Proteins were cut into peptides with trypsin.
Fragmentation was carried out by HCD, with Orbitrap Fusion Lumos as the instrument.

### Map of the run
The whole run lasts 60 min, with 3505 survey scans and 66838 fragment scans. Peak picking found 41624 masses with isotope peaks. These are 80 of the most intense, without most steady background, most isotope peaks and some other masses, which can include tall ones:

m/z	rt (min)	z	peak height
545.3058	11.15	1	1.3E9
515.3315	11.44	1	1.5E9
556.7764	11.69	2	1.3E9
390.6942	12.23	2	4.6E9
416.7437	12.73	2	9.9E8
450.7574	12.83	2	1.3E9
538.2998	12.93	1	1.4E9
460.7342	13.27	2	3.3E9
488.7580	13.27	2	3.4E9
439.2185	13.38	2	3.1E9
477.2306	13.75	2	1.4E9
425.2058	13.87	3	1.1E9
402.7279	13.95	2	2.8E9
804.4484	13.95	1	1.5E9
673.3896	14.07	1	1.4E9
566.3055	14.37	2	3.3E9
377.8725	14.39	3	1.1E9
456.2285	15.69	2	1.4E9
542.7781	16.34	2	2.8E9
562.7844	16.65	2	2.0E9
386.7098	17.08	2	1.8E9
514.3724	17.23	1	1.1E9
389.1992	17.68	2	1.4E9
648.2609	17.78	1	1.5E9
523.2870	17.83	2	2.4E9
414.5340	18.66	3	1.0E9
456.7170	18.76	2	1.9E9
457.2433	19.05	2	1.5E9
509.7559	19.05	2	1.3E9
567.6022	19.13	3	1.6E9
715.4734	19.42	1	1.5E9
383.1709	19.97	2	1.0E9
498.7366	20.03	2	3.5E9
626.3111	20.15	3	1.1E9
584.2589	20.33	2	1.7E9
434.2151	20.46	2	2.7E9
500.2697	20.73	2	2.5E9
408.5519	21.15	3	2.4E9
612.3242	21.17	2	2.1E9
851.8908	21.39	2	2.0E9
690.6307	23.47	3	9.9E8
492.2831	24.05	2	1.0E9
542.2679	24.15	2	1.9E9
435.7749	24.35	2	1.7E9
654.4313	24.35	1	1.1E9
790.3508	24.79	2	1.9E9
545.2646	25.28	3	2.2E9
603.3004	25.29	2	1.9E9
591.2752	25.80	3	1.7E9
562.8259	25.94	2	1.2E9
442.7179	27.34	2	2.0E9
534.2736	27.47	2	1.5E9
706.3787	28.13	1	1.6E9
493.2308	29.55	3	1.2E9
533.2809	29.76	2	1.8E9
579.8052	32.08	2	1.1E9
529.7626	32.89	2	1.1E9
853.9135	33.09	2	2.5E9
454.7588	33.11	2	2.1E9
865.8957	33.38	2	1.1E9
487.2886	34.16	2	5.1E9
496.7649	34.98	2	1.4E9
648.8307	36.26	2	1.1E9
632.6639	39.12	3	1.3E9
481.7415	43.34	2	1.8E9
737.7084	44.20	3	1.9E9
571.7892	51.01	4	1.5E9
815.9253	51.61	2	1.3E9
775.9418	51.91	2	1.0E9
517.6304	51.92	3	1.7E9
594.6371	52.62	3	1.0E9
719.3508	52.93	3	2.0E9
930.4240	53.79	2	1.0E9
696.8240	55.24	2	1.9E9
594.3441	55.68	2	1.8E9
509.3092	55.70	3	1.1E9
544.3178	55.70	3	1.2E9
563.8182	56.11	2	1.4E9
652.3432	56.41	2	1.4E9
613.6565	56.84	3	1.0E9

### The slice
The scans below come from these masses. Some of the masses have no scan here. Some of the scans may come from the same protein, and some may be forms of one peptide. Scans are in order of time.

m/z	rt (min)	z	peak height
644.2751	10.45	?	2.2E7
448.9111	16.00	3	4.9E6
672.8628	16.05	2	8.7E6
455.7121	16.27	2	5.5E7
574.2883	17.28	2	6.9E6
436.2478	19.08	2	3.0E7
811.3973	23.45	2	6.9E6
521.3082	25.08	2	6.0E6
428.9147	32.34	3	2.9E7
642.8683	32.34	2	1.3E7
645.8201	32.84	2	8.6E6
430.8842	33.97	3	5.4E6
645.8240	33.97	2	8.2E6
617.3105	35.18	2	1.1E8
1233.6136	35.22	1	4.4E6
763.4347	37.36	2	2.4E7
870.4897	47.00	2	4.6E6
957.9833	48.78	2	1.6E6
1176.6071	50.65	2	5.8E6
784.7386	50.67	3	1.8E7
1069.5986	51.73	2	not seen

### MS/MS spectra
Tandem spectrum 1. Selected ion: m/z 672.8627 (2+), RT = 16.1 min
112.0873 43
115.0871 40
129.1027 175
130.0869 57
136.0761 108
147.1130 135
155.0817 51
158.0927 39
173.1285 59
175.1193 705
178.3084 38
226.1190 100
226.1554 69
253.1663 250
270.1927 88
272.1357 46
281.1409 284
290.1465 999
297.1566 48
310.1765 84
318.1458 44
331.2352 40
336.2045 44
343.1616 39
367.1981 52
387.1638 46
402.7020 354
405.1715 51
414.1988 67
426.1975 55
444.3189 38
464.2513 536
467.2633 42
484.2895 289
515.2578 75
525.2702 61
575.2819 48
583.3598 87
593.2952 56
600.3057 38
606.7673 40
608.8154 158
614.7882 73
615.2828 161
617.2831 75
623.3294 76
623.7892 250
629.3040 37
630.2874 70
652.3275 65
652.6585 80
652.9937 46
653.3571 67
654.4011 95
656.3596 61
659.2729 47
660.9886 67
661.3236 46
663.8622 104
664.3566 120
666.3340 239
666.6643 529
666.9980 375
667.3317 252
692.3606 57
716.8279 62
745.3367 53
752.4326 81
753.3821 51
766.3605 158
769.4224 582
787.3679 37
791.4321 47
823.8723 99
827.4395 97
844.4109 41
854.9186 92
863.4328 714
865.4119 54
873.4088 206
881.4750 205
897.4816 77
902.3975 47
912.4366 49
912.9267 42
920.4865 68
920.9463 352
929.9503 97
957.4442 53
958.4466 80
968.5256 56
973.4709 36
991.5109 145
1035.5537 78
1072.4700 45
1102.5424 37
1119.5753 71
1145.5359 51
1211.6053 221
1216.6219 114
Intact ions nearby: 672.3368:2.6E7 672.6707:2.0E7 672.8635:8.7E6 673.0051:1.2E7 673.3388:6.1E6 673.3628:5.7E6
Matched peaks: 147.11 y1 +K; 310.18 y2 +Y; 367.20 y3 +G; 464.25 y4 +P; 593.30 y5 +E; 692.36 y6 +V; 791.43 y7 +V; 991.51 y9 +AE; 1119.58 y10 +Q; 1216.62 y11 +P; 608.82 y11(2+); 226.16 b2 +KP; 653.36 b6; 752.43 b7 +V; 881.48 b8 +E; 1035.55 b10 +PG; 129.10 y1-18; 130.09 y1-17; 575.28 y5-18; 1102.54 y10-17; 600.31 y11-17(2+); 336.20 b3-18; 663.86 p-18(2+); 136.08 immonium Y
Peptide call: KPQAEVVEPGYK 0.99

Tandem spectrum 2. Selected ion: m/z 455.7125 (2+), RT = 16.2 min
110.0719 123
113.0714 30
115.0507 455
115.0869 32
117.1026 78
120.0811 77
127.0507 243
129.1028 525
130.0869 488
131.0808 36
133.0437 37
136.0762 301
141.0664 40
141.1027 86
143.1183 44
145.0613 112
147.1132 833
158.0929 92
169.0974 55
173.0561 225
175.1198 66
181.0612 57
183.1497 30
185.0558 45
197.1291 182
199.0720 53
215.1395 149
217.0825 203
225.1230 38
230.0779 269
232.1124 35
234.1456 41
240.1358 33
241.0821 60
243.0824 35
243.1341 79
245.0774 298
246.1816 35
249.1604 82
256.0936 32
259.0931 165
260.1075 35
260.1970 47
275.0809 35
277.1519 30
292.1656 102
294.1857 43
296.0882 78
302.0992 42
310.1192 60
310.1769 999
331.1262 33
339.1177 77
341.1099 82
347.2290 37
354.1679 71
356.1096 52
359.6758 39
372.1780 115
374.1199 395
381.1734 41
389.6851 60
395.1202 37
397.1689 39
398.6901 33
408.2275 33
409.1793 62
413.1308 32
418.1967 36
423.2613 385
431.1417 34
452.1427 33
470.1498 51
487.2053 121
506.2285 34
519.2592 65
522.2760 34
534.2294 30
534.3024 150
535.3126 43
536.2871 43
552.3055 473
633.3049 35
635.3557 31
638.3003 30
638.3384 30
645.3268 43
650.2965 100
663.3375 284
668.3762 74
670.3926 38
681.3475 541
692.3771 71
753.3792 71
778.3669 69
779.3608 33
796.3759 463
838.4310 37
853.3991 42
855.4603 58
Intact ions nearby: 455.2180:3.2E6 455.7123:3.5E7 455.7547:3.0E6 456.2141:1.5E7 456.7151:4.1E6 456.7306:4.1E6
Matched peaks: nothing assigned
Peptide call: unidentified

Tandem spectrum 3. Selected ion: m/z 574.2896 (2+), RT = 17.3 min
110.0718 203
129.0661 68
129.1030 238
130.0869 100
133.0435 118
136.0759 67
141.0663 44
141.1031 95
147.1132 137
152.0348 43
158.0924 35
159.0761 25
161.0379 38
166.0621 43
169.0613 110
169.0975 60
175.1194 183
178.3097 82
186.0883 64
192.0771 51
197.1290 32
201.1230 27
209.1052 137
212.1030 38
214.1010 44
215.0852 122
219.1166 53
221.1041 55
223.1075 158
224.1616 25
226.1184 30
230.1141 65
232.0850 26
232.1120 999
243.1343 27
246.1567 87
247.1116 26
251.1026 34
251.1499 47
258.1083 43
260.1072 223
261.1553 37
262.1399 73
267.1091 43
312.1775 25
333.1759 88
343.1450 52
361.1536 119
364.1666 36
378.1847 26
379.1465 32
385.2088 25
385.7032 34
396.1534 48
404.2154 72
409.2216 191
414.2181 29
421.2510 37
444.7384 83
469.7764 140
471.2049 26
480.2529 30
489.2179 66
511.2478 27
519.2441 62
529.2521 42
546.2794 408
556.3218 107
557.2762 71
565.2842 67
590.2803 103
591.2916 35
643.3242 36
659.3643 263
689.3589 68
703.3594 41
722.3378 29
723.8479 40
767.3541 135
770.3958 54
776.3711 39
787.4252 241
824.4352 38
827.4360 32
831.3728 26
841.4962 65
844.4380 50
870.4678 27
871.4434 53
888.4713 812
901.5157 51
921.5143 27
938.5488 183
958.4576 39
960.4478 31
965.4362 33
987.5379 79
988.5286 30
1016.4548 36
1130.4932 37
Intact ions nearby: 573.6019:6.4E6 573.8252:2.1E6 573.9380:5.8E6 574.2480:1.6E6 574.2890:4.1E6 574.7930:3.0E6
Matched peaks: 175.12 y1 +R; 246.16 y2 +A; 409.22 y3 +Y; 546.28 y4 +H; 659.36 y5 +L; 787.43 y6 +Q; 888.47 y7 +T; 444.74 y7(2+); 987.54 y8 +V; 260.11 b2 +C(cam)V; 361.15 b3 +T; 489.22 b4 +Q; 158.09 y1-17; 529.25 y4-17; 770.40 y6-17; 385.70 y6-17(2+); 870.47 y7-18; 871.44 y7-17; 343.15 b3-18; 471.20 b4-18; 722.34 b6-17; 133.04 a1; 232.11 a2; 565.28 p-18(2+); 201.12 internal-VT; 212.10 internal-TQ-18; 230.11 internal-TQ; 251.15 internal-LH; 414.22 internal-LHY; 110.07 immonium H; 136.08 immonium Y
Peptide call: C(cam)VTQLHYAR 0.99

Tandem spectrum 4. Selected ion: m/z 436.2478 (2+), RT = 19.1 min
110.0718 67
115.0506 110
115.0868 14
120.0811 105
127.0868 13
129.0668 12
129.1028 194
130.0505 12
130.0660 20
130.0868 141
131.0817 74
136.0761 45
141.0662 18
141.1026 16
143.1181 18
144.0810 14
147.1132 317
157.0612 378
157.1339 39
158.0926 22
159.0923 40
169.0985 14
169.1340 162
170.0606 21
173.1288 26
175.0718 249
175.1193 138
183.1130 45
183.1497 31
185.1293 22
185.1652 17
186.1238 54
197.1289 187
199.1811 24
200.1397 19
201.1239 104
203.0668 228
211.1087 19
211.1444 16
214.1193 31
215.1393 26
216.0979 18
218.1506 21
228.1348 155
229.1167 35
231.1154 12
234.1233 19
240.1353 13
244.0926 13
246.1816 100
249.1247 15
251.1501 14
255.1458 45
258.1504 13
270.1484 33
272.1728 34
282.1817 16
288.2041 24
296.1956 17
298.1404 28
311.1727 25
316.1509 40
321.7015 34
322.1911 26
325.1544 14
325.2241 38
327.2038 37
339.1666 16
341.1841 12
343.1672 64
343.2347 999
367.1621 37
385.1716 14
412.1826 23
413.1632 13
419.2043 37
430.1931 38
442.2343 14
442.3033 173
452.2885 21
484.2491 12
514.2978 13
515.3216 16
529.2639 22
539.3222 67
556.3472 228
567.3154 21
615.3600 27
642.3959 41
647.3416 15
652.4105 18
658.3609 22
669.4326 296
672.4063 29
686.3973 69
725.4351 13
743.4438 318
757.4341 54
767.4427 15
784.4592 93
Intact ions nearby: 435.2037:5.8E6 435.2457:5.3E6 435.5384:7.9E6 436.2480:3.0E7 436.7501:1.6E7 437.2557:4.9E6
Matched peaks: 147.11 y1 +K; 246.18 y2 +V; 343.23 y3 +P; 442.30 y4 +V; 556.35 y5 +N; 669.43 y6 +L; 784.46 y7 +D; 203.07 b2 +SD; 316.15 b3 +L; 430.19 b4 +N; 529.26 b5 +V; 129.10 y1-18; 130.09 y1-17; 325.22 y3-18; 539.32 y5-17; 652.41 y6-17; 298.14 b3-18; 412.18 b4-18; 413.16 b4-17; 175.07 a2; 169.13 internal-VP-28; 186.12 internal-NV-28; 197.13 internal-VP; 200.14 internal-LN-28; 201.12 internal-DL-28; 214.12 internal-NV; 228.13 internal-LN; 229.12 internal-DL; 296.20 internal-VPV; 311.17 internal-NVP; 327.20 internal-LNV; 442.23 internal-DLNV
Peptide call: SDLNVPVK 0.99

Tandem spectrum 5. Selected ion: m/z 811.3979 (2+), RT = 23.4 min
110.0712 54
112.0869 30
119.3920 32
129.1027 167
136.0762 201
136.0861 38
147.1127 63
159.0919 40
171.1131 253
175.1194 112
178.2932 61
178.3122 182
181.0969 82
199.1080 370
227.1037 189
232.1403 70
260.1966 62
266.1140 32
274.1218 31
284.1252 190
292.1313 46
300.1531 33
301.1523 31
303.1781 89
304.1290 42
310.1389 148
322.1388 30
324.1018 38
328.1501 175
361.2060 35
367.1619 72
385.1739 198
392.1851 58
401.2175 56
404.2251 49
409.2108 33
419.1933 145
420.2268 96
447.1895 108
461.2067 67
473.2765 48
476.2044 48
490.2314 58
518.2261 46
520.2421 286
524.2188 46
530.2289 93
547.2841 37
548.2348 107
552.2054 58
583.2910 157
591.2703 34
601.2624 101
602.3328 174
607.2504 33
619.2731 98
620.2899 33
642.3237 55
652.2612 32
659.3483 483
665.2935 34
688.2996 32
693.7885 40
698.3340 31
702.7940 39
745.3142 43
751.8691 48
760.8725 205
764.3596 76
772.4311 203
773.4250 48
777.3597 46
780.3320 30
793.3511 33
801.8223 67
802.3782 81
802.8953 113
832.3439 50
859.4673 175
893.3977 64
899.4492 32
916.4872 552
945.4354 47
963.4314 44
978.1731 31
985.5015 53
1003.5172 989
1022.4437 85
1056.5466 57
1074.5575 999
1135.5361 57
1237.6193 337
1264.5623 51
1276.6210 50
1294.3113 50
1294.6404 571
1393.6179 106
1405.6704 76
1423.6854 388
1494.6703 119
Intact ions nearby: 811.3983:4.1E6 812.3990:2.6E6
Matched peaks: nothing assigned
Peptide call: not identified

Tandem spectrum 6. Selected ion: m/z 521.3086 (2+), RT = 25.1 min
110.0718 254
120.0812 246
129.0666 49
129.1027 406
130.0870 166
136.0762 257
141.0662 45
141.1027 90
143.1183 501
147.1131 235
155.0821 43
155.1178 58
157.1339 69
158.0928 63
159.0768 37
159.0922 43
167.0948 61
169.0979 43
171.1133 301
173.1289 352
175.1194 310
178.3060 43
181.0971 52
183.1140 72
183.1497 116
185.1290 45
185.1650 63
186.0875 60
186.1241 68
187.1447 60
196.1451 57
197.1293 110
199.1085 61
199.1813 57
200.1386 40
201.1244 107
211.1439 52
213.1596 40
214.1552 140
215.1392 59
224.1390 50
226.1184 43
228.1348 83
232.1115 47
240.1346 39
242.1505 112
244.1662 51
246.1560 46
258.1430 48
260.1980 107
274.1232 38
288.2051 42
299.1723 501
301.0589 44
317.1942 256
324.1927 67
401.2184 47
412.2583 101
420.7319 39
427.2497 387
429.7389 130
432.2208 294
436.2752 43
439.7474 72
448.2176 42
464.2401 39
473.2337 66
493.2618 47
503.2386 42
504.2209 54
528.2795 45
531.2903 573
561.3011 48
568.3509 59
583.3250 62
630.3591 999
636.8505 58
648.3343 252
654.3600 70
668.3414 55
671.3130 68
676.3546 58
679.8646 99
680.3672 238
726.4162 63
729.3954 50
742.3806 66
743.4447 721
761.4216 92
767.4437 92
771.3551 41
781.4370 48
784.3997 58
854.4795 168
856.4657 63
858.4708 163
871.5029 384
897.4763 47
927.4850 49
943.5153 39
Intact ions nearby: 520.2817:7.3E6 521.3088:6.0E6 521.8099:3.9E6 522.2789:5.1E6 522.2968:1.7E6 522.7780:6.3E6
Matched peaks: 175.12 y1 +R; 246.16 y2 +A; 317.19 y3 +A; 432.22 y4 +D; 531.29 y5 +V; 630.36 y6 +V; 743.44 y7 +I; 871.50 y8 +Q; 171.11 b2 +AV; 299.17 b3 +Q; 412.26 b4 +I; 158.09 y1-17; 726.42 y7-17; 854.48 y8-17; 427.25 y8-18(2+); 143.12 a2; 185.17 internal-IV-28; 200.14 internal-VQ-28; 213.16 internal-IV; 214.16 internal-QI-28; 228.13 internal-VQ; 242.15 internal-QI
Peptide call: AVQIVVDAAR 0.99
Likely co-fragmented peptide: ANPLSLDSAR, 2+, precursor 522.28. Ions: 186.09 b2; 448.22 y4; 561.30 y5; 648.33 y6; 761.42 y7; 858.47 y8

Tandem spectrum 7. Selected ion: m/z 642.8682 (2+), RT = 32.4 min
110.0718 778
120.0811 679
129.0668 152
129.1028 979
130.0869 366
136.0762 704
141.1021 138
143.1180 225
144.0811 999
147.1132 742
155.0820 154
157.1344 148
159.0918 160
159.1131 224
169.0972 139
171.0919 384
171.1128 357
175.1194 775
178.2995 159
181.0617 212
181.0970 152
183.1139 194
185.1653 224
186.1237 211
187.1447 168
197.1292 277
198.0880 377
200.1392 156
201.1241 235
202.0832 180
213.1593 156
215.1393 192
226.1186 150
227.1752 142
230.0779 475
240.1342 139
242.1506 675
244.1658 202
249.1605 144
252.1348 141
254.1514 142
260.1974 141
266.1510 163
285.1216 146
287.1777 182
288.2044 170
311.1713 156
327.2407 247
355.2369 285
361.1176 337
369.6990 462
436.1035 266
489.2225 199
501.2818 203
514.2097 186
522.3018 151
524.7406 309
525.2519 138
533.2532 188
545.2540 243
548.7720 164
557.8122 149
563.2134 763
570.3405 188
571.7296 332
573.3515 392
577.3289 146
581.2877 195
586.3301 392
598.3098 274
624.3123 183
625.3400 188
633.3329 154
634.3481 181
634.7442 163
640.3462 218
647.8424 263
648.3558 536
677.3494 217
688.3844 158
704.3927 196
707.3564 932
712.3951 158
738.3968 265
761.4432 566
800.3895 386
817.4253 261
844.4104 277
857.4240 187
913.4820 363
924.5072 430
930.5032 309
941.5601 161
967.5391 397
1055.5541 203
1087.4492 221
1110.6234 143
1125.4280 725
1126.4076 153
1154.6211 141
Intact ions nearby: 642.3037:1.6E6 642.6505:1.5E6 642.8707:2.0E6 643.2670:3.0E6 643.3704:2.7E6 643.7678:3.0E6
Matched peaks: 175.12 y1 +R; 573.35 y4 +IRE; 688.38 y5 +D; 817.43 y6 +E; 930.50 y7 +I; 522.30 y8(2+) +I; 557.81 y9(2+) +A; 586.33 y10(2+) +G; 171.11 b2 +IG; 242.15 b3 +A; 355.24 b4 +I; 712.40 b7 +IED; 1110.62 b10 +IRE; 800.39 y6-17; 913.48 y7-17; 1154.62 y10-17; 577.33 y10-18(2+); 143.12 a2; 327.24 a4; 634.35 p-17(2+)
Peptide call: IGAIIEDIRER 0.99

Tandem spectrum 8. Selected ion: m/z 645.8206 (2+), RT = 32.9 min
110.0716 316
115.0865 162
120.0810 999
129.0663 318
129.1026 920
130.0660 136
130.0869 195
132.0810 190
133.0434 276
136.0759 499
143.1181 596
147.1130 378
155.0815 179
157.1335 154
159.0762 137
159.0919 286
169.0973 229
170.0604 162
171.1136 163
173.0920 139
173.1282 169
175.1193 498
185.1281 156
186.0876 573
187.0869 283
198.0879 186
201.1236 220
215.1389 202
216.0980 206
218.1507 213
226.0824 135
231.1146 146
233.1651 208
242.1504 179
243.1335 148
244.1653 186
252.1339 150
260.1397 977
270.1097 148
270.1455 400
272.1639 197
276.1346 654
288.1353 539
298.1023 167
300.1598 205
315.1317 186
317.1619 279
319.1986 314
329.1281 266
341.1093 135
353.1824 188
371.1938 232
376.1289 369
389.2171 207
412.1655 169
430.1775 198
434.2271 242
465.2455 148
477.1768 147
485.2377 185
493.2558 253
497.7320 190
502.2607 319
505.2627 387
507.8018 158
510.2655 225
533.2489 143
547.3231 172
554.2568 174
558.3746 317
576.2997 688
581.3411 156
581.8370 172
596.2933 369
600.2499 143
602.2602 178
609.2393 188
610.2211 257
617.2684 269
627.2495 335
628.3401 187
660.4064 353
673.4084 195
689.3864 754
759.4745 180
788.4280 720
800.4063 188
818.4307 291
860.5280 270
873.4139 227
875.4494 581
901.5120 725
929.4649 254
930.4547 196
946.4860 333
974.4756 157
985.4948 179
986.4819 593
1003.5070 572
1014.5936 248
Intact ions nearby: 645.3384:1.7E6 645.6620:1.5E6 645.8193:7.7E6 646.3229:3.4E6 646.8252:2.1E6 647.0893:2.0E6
Matched peaks: 147.11 y1 +K; 218.15 y2 +A; 319.20 y3 +T; 434.23 y4 +D; 505.26 y5 +A; 576.30 y6 +A; 689.39 y7 +L; 875.45 y8 +E(cam); 1003.51 y9 +Q; 502.26 y9(2+); 288.14 b2 +TW; 602.26 b4 +QE(cam); 129.10 y1-18; 130.09 y1-17; 201.12 y2-17; 985.49 y9-18; 986.48 y9-17; 493.26 y9-18(2+); 260.14 a2; 353.18 internal-E(cam)LA-18; 371.19 internal-E(cam)LA; 159.09 immonium W
Peptide call: TWQE(cam)LAADTAK 0.75

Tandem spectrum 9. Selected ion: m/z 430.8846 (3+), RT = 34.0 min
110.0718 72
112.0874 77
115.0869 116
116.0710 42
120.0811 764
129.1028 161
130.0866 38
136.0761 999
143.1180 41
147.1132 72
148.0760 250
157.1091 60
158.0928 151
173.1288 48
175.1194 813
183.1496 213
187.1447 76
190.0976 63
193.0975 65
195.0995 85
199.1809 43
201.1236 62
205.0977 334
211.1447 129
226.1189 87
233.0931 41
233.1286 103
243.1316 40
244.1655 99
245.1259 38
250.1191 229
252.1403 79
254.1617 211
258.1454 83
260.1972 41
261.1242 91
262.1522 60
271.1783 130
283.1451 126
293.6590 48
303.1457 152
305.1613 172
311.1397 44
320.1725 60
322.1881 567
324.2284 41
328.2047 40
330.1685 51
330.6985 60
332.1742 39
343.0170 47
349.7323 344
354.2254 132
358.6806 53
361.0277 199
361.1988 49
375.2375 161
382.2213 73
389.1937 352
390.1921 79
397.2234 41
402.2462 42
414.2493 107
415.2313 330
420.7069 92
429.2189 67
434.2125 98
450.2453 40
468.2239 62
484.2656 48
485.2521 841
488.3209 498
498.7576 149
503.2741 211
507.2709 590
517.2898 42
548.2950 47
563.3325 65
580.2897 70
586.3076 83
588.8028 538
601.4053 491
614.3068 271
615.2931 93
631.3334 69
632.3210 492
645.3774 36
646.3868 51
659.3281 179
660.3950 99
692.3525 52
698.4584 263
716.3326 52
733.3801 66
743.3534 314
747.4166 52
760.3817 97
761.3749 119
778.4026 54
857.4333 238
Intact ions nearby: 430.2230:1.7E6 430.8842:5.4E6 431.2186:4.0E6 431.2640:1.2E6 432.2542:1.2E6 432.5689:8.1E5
Matched peaks: 175.12 y1 +R; 322.19 y2 +F; 485.25 y3 +Y; 243.13 y3(2+); 632.32 y4 +F; 760.38 y5 +Q; 857.43 y6 +P; 429.22 y6(2+); 507.27 y7(2+) +R; 588.80 y8(2+) +Y; 434.21 b3 +(cam)-GYR; 659.33 b5 +PQ; 330.17 b5(2+); 157.11 y1-18; 158.09 y1-17; 305.16 y2-17; 468.22 y3-17; 614.31 y4-18; 615.29 y4-17; 743.35 y5-17; 420.71 y6-17(2+); 498.76 y7-17(2+); 580.29 y8-17(2+); 250.12 a2; 631.33 a5; 226.12 internal-PQ; 254.16 internal-RP; 283.15 internal-FY-28; 311.14 internal-FY; 320.17 internal-YR; 382.22 internal-RPQ; 112.09 immonium R-17; 120.08 immonium F; 136.08 immonium Y
Peptide call: (cam)-GYRPQFYFR 0.90

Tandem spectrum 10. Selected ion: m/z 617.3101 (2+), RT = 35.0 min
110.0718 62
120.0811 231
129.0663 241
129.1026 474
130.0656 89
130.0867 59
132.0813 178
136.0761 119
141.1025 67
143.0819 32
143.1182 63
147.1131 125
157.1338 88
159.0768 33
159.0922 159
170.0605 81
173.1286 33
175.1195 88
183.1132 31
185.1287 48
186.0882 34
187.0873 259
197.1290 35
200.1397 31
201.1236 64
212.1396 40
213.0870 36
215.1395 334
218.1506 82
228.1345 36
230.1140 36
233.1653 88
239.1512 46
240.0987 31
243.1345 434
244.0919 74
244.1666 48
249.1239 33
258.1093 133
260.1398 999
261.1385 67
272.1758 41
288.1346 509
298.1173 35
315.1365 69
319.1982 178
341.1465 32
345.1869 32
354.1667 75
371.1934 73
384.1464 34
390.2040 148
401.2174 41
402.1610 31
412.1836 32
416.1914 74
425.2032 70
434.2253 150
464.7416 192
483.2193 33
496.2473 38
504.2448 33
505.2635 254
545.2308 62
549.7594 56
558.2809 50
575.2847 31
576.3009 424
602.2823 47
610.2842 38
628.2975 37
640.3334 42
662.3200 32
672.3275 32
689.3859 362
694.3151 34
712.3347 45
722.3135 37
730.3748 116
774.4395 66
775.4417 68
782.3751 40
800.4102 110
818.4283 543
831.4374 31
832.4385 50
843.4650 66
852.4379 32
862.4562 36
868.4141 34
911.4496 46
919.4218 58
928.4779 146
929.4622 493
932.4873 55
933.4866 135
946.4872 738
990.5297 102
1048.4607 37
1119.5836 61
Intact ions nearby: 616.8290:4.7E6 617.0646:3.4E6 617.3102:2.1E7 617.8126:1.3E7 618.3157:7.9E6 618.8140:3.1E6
Matched peaks: 147.11 y1 +K; 218.15 y2 +A; 319.20 y3 +T; 434.23 y4 +D; 505.26 y5 +A; 576.30 y6 +A; 689.39 y7 +L; 818.43 y8 +E; 946.49 y9 +Q; 288.13 b2 +TW; 416.19 b3 +Q; 129.10 y1-18; 130.09 y1-17; 200.14 y2-18; 201.12 y2-17; 800.41 y8-18; 928.48 y9-18; 929.46 y9-17; 464.74 y9-18(2+); 712.33 b6-17; 260.14 a2; 143.08 internal-AA; 157.13 internal-LA-28; 185.13 internal-LA; 215.14 internal-EL-28; 230.11 internal-QE-28; 240.10 internal-QE-18; 243.13 internal-EL; 258.11 internal-QE; 371.19 internal-QEL; 159.09 immonium W
Peptide call: TWQELAADTAK 0.99

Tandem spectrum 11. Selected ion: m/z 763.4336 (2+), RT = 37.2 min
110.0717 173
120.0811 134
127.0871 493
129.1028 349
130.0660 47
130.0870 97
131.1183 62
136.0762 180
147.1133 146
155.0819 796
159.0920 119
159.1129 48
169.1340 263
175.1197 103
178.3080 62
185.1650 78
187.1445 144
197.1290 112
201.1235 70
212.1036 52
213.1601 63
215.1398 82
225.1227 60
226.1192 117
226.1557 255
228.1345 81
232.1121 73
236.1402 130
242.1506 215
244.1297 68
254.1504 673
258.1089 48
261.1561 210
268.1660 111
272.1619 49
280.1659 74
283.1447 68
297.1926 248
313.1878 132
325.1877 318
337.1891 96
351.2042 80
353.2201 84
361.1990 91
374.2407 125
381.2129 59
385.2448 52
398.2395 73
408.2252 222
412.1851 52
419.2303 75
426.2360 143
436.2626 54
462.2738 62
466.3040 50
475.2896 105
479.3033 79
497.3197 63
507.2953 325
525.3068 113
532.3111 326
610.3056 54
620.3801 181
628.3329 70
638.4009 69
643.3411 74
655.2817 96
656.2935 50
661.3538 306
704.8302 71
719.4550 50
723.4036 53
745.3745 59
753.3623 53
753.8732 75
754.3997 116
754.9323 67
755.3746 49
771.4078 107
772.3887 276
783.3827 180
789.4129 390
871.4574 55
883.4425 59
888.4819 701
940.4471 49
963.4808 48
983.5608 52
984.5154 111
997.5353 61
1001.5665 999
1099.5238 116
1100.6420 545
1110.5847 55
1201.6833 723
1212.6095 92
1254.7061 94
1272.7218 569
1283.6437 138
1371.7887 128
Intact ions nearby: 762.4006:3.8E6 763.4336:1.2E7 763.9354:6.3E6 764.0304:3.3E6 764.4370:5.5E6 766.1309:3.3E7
Matched peaks: 147.11 y1 +K; 261.16 y2 +N; 374.24 y3 +L; 475.29 y4 +T; 532.31 y5 +G; 661.35 y6 +E; 789.41 y7 +Q; 888.48 y8 +V; 1001.57 y9 +L; 1100.64 y10 +V; 1201.68 y11 +T; 1272.72 y12 +A; 1371.79 y13 +V; 155.08 b2 +GP; 254.15 b3 +V; 325.19 b4 +A; 426.24 b5 +T; 525.31 b6 +V; 129.10 y1-18; 130.09 y1-17; 244.13 y2-17; 643.34 y6-18; 771.41 y7-18; 772.39 y7-17; 871.46 y8-17; 983.56 y9-18; 1254.71 y12-18; 236.14 b3-18; 408.23 b5-18; 507.30 b6-18; 620.38 b7-18; 127.09 a2; 226.16 a3; 297.19 a4; 398.24 a5; 169.13 internal-PV-28; 185.17 internal-VL-28; 187.14 internal-TL-28; 197.13 internal-PV; 201.12 internal-TV; 213.16 internal-VL; 215.14 internal-TL; 228.13 internal-VQ; 258.11 internal-QE; 268.17 internal-PVA; 272.16 internal-VAT; 385.24 internal-ATVL
Peptide call: GPVATVLVQEGTLNK 0.99
Likely co-fragmented peptide: LQALDTGWNELHK, 2+, precursor 762.90. Ions: 242.15 b2; 313.19 b3; 883.44 y7; 1099.52 y9; 1212.61 y10; 1283.64 y11

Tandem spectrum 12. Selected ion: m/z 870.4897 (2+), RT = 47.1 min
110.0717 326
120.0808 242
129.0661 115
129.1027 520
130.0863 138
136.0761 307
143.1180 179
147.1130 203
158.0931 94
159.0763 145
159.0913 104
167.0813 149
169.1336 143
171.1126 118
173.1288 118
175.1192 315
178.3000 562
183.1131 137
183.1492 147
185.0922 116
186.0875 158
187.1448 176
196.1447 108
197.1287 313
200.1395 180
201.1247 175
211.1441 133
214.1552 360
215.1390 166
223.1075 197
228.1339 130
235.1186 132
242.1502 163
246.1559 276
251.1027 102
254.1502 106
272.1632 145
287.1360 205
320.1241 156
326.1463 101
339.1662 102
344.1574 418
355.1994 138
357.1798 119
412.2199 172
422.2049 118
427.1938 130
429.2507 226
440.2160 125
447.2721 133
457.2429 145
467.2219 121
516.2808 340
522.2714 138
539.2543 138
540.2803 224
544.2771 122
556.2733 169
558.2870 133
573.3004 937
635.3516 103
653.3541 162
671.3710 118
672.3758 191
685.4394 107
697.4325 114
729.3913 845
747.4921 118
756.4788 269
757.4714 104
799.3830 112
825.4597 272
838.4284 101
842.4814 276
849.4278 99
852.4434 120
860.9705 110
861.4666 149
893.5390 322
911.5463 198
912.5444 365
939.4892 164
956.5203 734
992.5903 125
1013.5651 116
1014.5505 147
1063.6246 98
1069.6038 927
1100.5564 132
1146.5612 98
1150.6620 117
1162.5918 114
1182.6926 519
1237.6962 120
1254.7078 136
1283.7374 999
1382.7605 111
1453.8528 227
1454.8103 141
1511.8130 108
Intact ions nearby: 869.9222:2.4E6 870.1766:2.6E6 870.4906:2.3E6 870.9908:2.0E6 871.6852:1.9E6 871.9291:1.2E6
Matched peaks: 147.11 y1 +K; 516.28 y5; 573.30 y6 +G; 672.38 y7 +V; 729.39 y8 +G; 842.48 y9 +I; 956.52 y10 +N; 1069.60 y11 +I; 1182.69 y12 +L; 1283.74 y13 +T; 1453.85 y15 +GI; 159.08 b2 +TG; 287.14 b3 +Q; 344.16 b4 +G; 457.24 b5 +I; 558.29 b6 +T; 671.37 b7 +L; 129.10 y1-18; 130.09 y1-17; 200.14 y2-18; 201.12 y2-17; 556.27 y6-17; 825.46 y9-17; 939.49 y10-17; 326.15 b4-18; 440.22 b5-17; 540.28 b6-18; 1150.66 b12-17; 143.12 internal-GI-28; 158.09 internal-GQ-28; 167.08 internal-PS-18; 171.11 internal-GI; 185.09 internal-PS; 186.09 internal-GQ; 187.14 internal-IT-28; 197.13 internal-IT-18; 215.14 internal-IT; 228.13 internal-IN; 254.15 internal-VGP; 272.16 internal-GIT
Peptide call: TGQGITLINIGVGPSNAK 0.98

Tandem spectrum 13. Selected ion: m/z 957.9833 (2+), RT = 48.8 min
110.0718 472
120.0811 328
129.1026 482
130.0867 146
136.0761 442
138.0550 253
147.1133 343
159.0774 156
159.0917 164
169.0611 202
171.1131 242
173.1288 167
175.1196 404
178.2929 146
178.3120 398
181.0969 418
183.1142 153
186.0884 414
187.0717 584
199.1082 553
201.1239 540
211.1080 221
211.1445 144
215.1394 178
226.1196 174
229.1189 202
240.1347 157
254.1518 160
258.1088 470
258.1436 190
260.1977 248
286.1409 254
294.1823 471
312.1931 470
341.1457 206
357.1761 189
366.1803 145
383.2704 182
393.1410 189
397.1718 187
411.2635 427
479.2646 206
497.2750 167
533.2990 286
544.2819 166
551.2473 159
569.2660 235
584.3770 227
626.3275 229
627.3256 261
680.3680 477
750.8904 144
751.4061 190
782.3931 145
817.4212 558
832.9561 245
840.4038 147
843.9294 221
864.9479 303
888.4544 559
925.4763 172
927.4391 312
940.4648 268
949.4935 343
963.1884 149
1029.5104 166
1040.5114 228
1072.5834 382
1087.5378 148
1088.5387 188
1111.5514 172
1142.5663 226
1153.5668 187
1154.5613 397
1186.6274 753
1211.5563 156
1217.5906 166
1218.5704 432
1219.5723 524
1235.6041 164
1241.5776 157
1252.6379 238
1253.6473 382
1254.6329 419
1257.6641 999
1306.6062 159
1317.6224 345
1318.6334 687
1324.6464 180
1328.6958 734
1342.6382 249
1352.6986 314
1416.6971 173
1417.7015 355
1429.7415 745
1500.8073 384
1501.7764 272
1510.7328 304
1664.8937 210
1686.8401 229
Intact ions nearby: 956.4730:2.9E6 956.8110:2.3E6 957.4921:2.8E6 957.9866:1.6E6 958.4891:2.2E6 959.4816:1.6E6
Matched peaks: 147.11 y1 +K; 533.30 y5; 680.37 y6 +F; 817.42 y7 +H; 888.45 y8 +A; 1072.58 y10 +LA; 1186.63 y11 +N; 1257.66 y12 +A; 1328.70 y13 +A; 1429.74 y14 +T; 1500.81 y15 +A; 750.89 y15(2+); 1686.84 y17 +GE; 843.93 y17(2+); 229.12 b2 +EV; 286.14 b3 +G; 1235.60 b13; 129.10 y1-18; 130.09 y1-17; 211.11 b2-18; 397.17 b4-18; 569.27 b6-18; 1217.59 b13-18; 1218.57 b13-17; 201.12 a2; 258.14 a3; 258.11 internal-GEA; 357.18 internal-VGEA; 110.07 immonium H; 120.08 immonium F; 1219.57 b13-17 13C
Peptide call: EVGEATAANLAAHFGTLDK 0.99

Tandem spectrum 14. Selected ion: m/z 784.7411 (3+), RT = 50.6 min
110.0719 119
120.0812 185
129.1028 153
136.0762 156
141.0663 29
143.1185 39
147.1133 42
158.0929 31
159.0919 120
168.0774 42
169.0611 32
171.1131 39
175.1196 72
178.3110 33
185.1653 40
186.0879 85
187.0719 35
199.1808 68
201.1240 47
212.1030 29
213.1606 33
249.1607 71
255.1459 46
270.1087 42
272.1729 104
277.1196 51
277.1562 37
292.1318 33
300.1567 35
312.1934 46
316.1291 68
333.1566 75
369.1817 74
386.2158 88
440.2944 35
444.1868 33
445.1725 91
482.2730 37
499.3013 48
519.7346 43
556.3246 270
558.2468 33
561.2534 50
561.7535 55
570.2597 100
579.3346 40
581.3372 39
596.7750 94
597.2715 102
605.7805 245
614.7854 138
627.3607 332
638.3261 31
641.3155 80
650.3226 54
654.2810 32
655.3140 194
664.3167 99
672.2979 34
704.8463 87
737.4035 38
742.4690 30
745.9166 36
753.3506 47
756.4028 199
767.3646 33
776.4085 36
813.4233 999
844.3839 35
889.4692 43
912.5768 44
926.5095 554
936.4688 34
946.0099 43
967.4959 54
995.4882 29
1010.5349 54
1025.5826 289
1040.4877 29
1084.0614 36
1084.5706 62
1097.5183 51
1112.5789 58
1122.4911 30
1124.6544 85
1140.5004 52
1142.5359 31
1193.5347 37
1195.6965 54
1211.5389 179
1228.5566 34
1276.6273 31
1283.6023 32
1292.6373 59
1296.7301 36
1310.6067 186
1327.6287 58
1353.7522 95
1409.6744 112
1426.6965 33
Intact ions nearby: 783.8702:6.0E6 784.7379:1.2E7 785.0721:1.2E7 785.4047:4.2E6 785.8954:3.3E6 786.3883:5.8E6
Matched peaks: 175.12 y1 +R; 272.17 y2 +P; 386.22 y3 +N; 499.30 y4 +I; 556.32 y5 +G; 627.36 y6 +A; 756.40 y7 +E; 813.42 y8 +G; 926.51 y9 +L; 1025.58 y10 +V; 1124.65 y11 +V; 1195.70 y12 +A; 1296.73 y13 +T; 1353.75 y14 +G; 745.92 y15(2+) +H; 889.47 y18(2+) +DAT; 946.01 y19(2+) +L; 1010.53 y20(2+) +E; 1084.06 y21(2+) +F; 1112.58 y22(2+) +G; 186.09 b2 +QG; 333.16 b3 +F; 1228.56 b12; 614.79 b12(2+); 1327.63 b13 +V; 664.32 b13(2+); 1426.70 b14 +V; 255.15 y2-17; 482.27 y4-17; 737.40 y15-17(2+); 168.08 b2-18; 169.06 b2-17; 316.13 b3-17; 444.19 b4-18; 445.17 b4-17; 672.30 b6-18; 844.38 b8-18; 519.73 b10-18(2+); 1140.50 b11-17; 570.26 b11-18(2+); 1211.54 b12-17; 605.78 b12-18(2+); 1310.61 b13-17; 655.31 b13-18(2+); 1409.67 b14-17; 704.85 b14-18(2+); 158.09 a2; 143.12 internal-AV-28; 171.11 internal-AV; 185.17 internal-VL-28; 187.07 internal-DA; 212.10 internal-NP; 213.16 internal-VL; 277.12 internal-FE; 300.16 internal-LDA; 110.07 immonium H; 120.08 immonium F; 1084.57 y21(2+) 13C
Peptide call: QGFELDATHGTAVVLGEAGINPR 0.99

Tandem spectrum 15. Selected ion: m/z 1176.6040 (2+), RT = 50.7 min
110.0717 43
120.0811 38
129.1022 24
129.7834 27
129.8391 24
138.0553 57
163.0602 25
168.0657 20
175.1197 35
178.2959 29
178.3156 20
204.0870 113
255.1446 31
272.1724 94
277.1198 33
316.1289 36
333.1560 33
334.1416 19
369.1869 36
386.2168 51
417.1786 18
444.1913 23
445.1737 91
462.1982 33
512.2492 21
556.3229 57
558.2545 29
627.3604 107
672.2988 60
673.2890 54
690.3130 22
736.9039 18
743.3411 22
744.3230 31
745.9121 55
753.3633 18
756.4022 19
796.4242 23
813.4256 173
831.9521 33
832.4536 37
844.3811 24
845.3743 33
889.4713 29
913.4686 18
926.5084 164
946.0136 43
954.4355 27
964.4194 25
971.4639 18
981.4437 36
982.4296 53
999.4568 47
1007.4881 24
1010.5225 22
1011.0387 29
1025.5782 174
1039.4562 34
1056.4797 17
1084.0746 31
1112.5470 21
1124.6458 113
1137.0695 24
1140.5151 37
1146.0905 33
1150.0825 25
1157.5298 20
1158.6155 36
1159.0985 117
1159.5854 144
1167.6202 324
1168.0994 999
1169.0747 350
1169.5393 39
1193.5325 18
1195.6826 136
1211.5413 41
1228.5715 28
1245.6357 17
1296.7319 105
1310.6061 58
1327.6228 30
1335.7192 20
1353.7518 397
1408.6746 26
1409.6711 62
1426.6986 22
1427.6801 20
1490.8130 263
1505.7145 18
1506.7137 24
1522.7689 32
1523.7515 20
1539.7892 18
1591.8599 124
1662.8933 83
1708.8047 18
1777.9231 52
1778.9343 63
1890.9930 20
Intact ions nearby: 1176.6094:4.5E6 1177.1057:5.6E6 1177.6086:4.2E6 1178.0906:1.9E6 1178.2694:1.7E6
Same neutral mass as scan 14, at another charge and at about the same time. The peaks in common include scan 14's y12, y13, y14, y15(2+), y18(2+), y19(2+), y20(2+) and y21(2+).
Matched peaks: 175.12 y1 +R; 272.17 y2 +P; 386.22 y3 +N; 556.32 y5 +GI; 627.36 y6 +A; 756.40 y7 +E; 813.43 y8 +G; 926.51 y9 +L; 1025.58 y10 +V; 1124.65 y11 +V; 1195.68 y12 +A; 1296.73 y13 +T; 1353.75 y14 +G; 1490.81 y15 +H; 745.91 y15(2+); 1591.86 y16 +T; 1662.89 y17 +A; 831.95 y17(2+); 1777.92 y18 +D; 889.47 y18(2+); 1890.99 y19 +L; 946.01 y19(2+); 1010.52 y20(2+) +E; 1084.07 y21(2+) +F; 333.16 b3 +QGF; 462.20 b4 +E; 690.31 b6 +LD; 999.46 b9 +ATH; 1056.48 b10 +G; 1157.53 b11 +T; 1228.57 b12 +A; 1327.62 b13 +V; 1426.70 b14 +V; 1539.79 b15 +L; 255.14 y2-17; 369.19 y3-17; 736.90 y15-18(2+); 316.13 b3-17; 444.19 b4-18; 445.17 b4-17; 558.25 b5-17; 672.30 b6-18; 673.29 b6-17; 743.34 b7-18; 744.32 b7-17; 844.38 b8-18; 845.37 b8-17; 981.44 b9-18; 982.43 b9-17; 1039.46 b10-17; 1211.54 b12-17; 1310.61 b13-17; 1409.67 b14-17; 1522.77 b15-17; 971.46 a9; 1168.10 p-17(2+); 277.12 internal-FE; 334.14 internal-GFE; 110.07 immonium H; 120.08 immonium F; 832.45 y17(2+) 13C; 1778.93 y18 13C
Peptide call: QGFELDATHGTAVVLGEAGINPR 0.99

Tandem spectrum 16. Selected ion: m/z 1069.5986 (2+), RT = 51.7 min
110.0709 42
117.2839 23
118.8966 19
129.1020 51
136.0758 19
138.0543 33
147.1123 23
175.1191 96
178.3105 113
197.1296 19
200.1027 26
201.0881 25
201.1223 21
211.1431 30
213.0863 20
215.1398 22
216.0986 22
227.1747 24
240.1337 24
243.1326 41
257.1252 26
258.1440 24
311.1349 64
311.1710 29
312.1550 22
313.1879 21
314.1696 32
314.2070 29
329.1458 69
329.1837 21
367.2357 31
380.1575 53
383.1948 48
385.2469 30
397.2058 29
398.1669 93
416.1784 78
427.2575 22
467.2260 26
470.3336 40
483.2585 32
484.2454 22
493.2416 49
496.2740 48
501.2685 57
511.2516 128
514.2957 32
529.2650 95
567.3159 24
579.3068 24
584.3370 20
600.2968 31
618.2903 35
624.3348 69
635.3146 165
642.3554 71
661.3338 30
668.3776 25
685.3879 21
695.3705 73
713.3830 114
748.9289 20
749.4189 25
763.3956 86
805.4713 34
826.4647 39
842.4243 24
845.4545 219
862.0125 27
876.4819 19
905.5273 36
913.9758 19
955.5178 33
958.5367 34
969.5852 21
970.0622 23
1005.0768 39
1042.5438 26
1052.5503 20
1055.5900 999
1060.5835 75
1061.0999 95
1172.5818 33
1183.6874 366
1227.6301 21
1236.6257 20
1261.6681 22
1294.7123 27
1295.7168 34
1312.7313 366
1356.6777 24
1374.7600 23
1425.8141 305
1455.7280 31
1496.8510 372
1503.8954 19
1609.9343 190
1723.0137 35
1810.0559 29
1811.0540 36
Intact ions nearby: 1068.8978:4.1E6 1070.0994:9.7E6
Matched peaks: 175.12 y1 +R; 467.23 y3 +YE; 635.31 y5 +PA; 845.45 y7 +PL; 958.54 y8 +L; 1055.59 y9 +P; 1183.69 y10 +K; 1312.73 y11 +E; 1425.81 y12 +L; 1496.85 y13 +A; 748.93 y13(2+); 1609.93 y14 +L; 805.47 y14(2+); 1723.01 y15 +L; 862.01 y15(2+); 1810.06 y16 +S; 905.53 y16(2+); 1005.08 y18(2+) +AQ; 201.09 b2 +EA; 329.15 b3 +Q; 416.18 b4 +S; 529.27 b5 +L; 713.38 b7 +LA; 826.46 b8 +L; 955.52 b9 +E; 618.29 y5-17; 1294.71 y11-18; 311.13 b3-18; 398.17 b4-18; 511.25 b5-18; 624.33 b6-18; 695.37 b7-18; 501.27 a5; 685.39 a7; 1060.58 p-18(2+); 200.10 internal-AQ; 201.12 internal-SL; 211.14 internal-PL; 215.14 internal-LE-28; 216.10 internal-QS; 227.17 internal-LL; 240.13 internal-EK-18; 243.13 internal-LE; 258.14 internal-EK; 311.17 internal-QSL-18; 314.17 internal-ALE; 314.21 internal-SLL; 329.18 internal-QSL; 385.25 internal-SLLA; 427.26 internal-LALE; 136.08 immonium Y; 1295.72 y11-18 13C; 1811.05 y16 13C
Peptide call: EAQSLLALEKPLPLPAYER 0.99

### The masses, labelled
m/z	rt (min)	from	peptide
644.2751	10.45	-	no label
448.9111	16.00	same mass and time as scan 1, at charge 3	KPQAEVVEPGYK
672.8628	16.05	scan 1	KPQAEVVEPGYK
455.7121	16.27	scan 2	no label
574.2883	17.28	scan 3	C(cam)VTQLHYAR
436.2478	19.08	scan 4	SDLNVPVK
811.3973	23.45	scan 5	no label
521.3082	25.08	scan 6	AVQIVVDAAR
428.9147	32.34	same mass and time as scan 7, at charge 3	IGAIIEDIRER
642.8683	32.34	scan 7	IGAIIEDIRER
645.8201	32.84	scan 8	TWQE(cam)LAADTAK (uncertain)
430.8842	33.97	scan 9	(cam)-GYRPQFYFR
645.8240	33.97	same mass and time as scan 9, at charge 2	(cam)-GYRPQFYFR
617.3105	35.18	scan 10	TWQELAADTAK
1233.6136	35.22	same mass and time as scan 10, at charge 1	TWQELAADTAK
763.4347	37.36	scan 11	GPVATVLVQEGTLNK
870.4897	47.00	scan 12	TGQGITLINIGVGPSNAK
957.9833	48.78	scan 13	EVGEATAANLAAHFGTLDK
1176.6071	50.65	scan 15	QGFELDATHGTAVVLGEAGINPR
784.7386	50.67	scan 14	QGFELDATHGTAVVLGEAGINPR
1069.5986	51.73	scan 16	EAQSLLALEKPLPLPAYER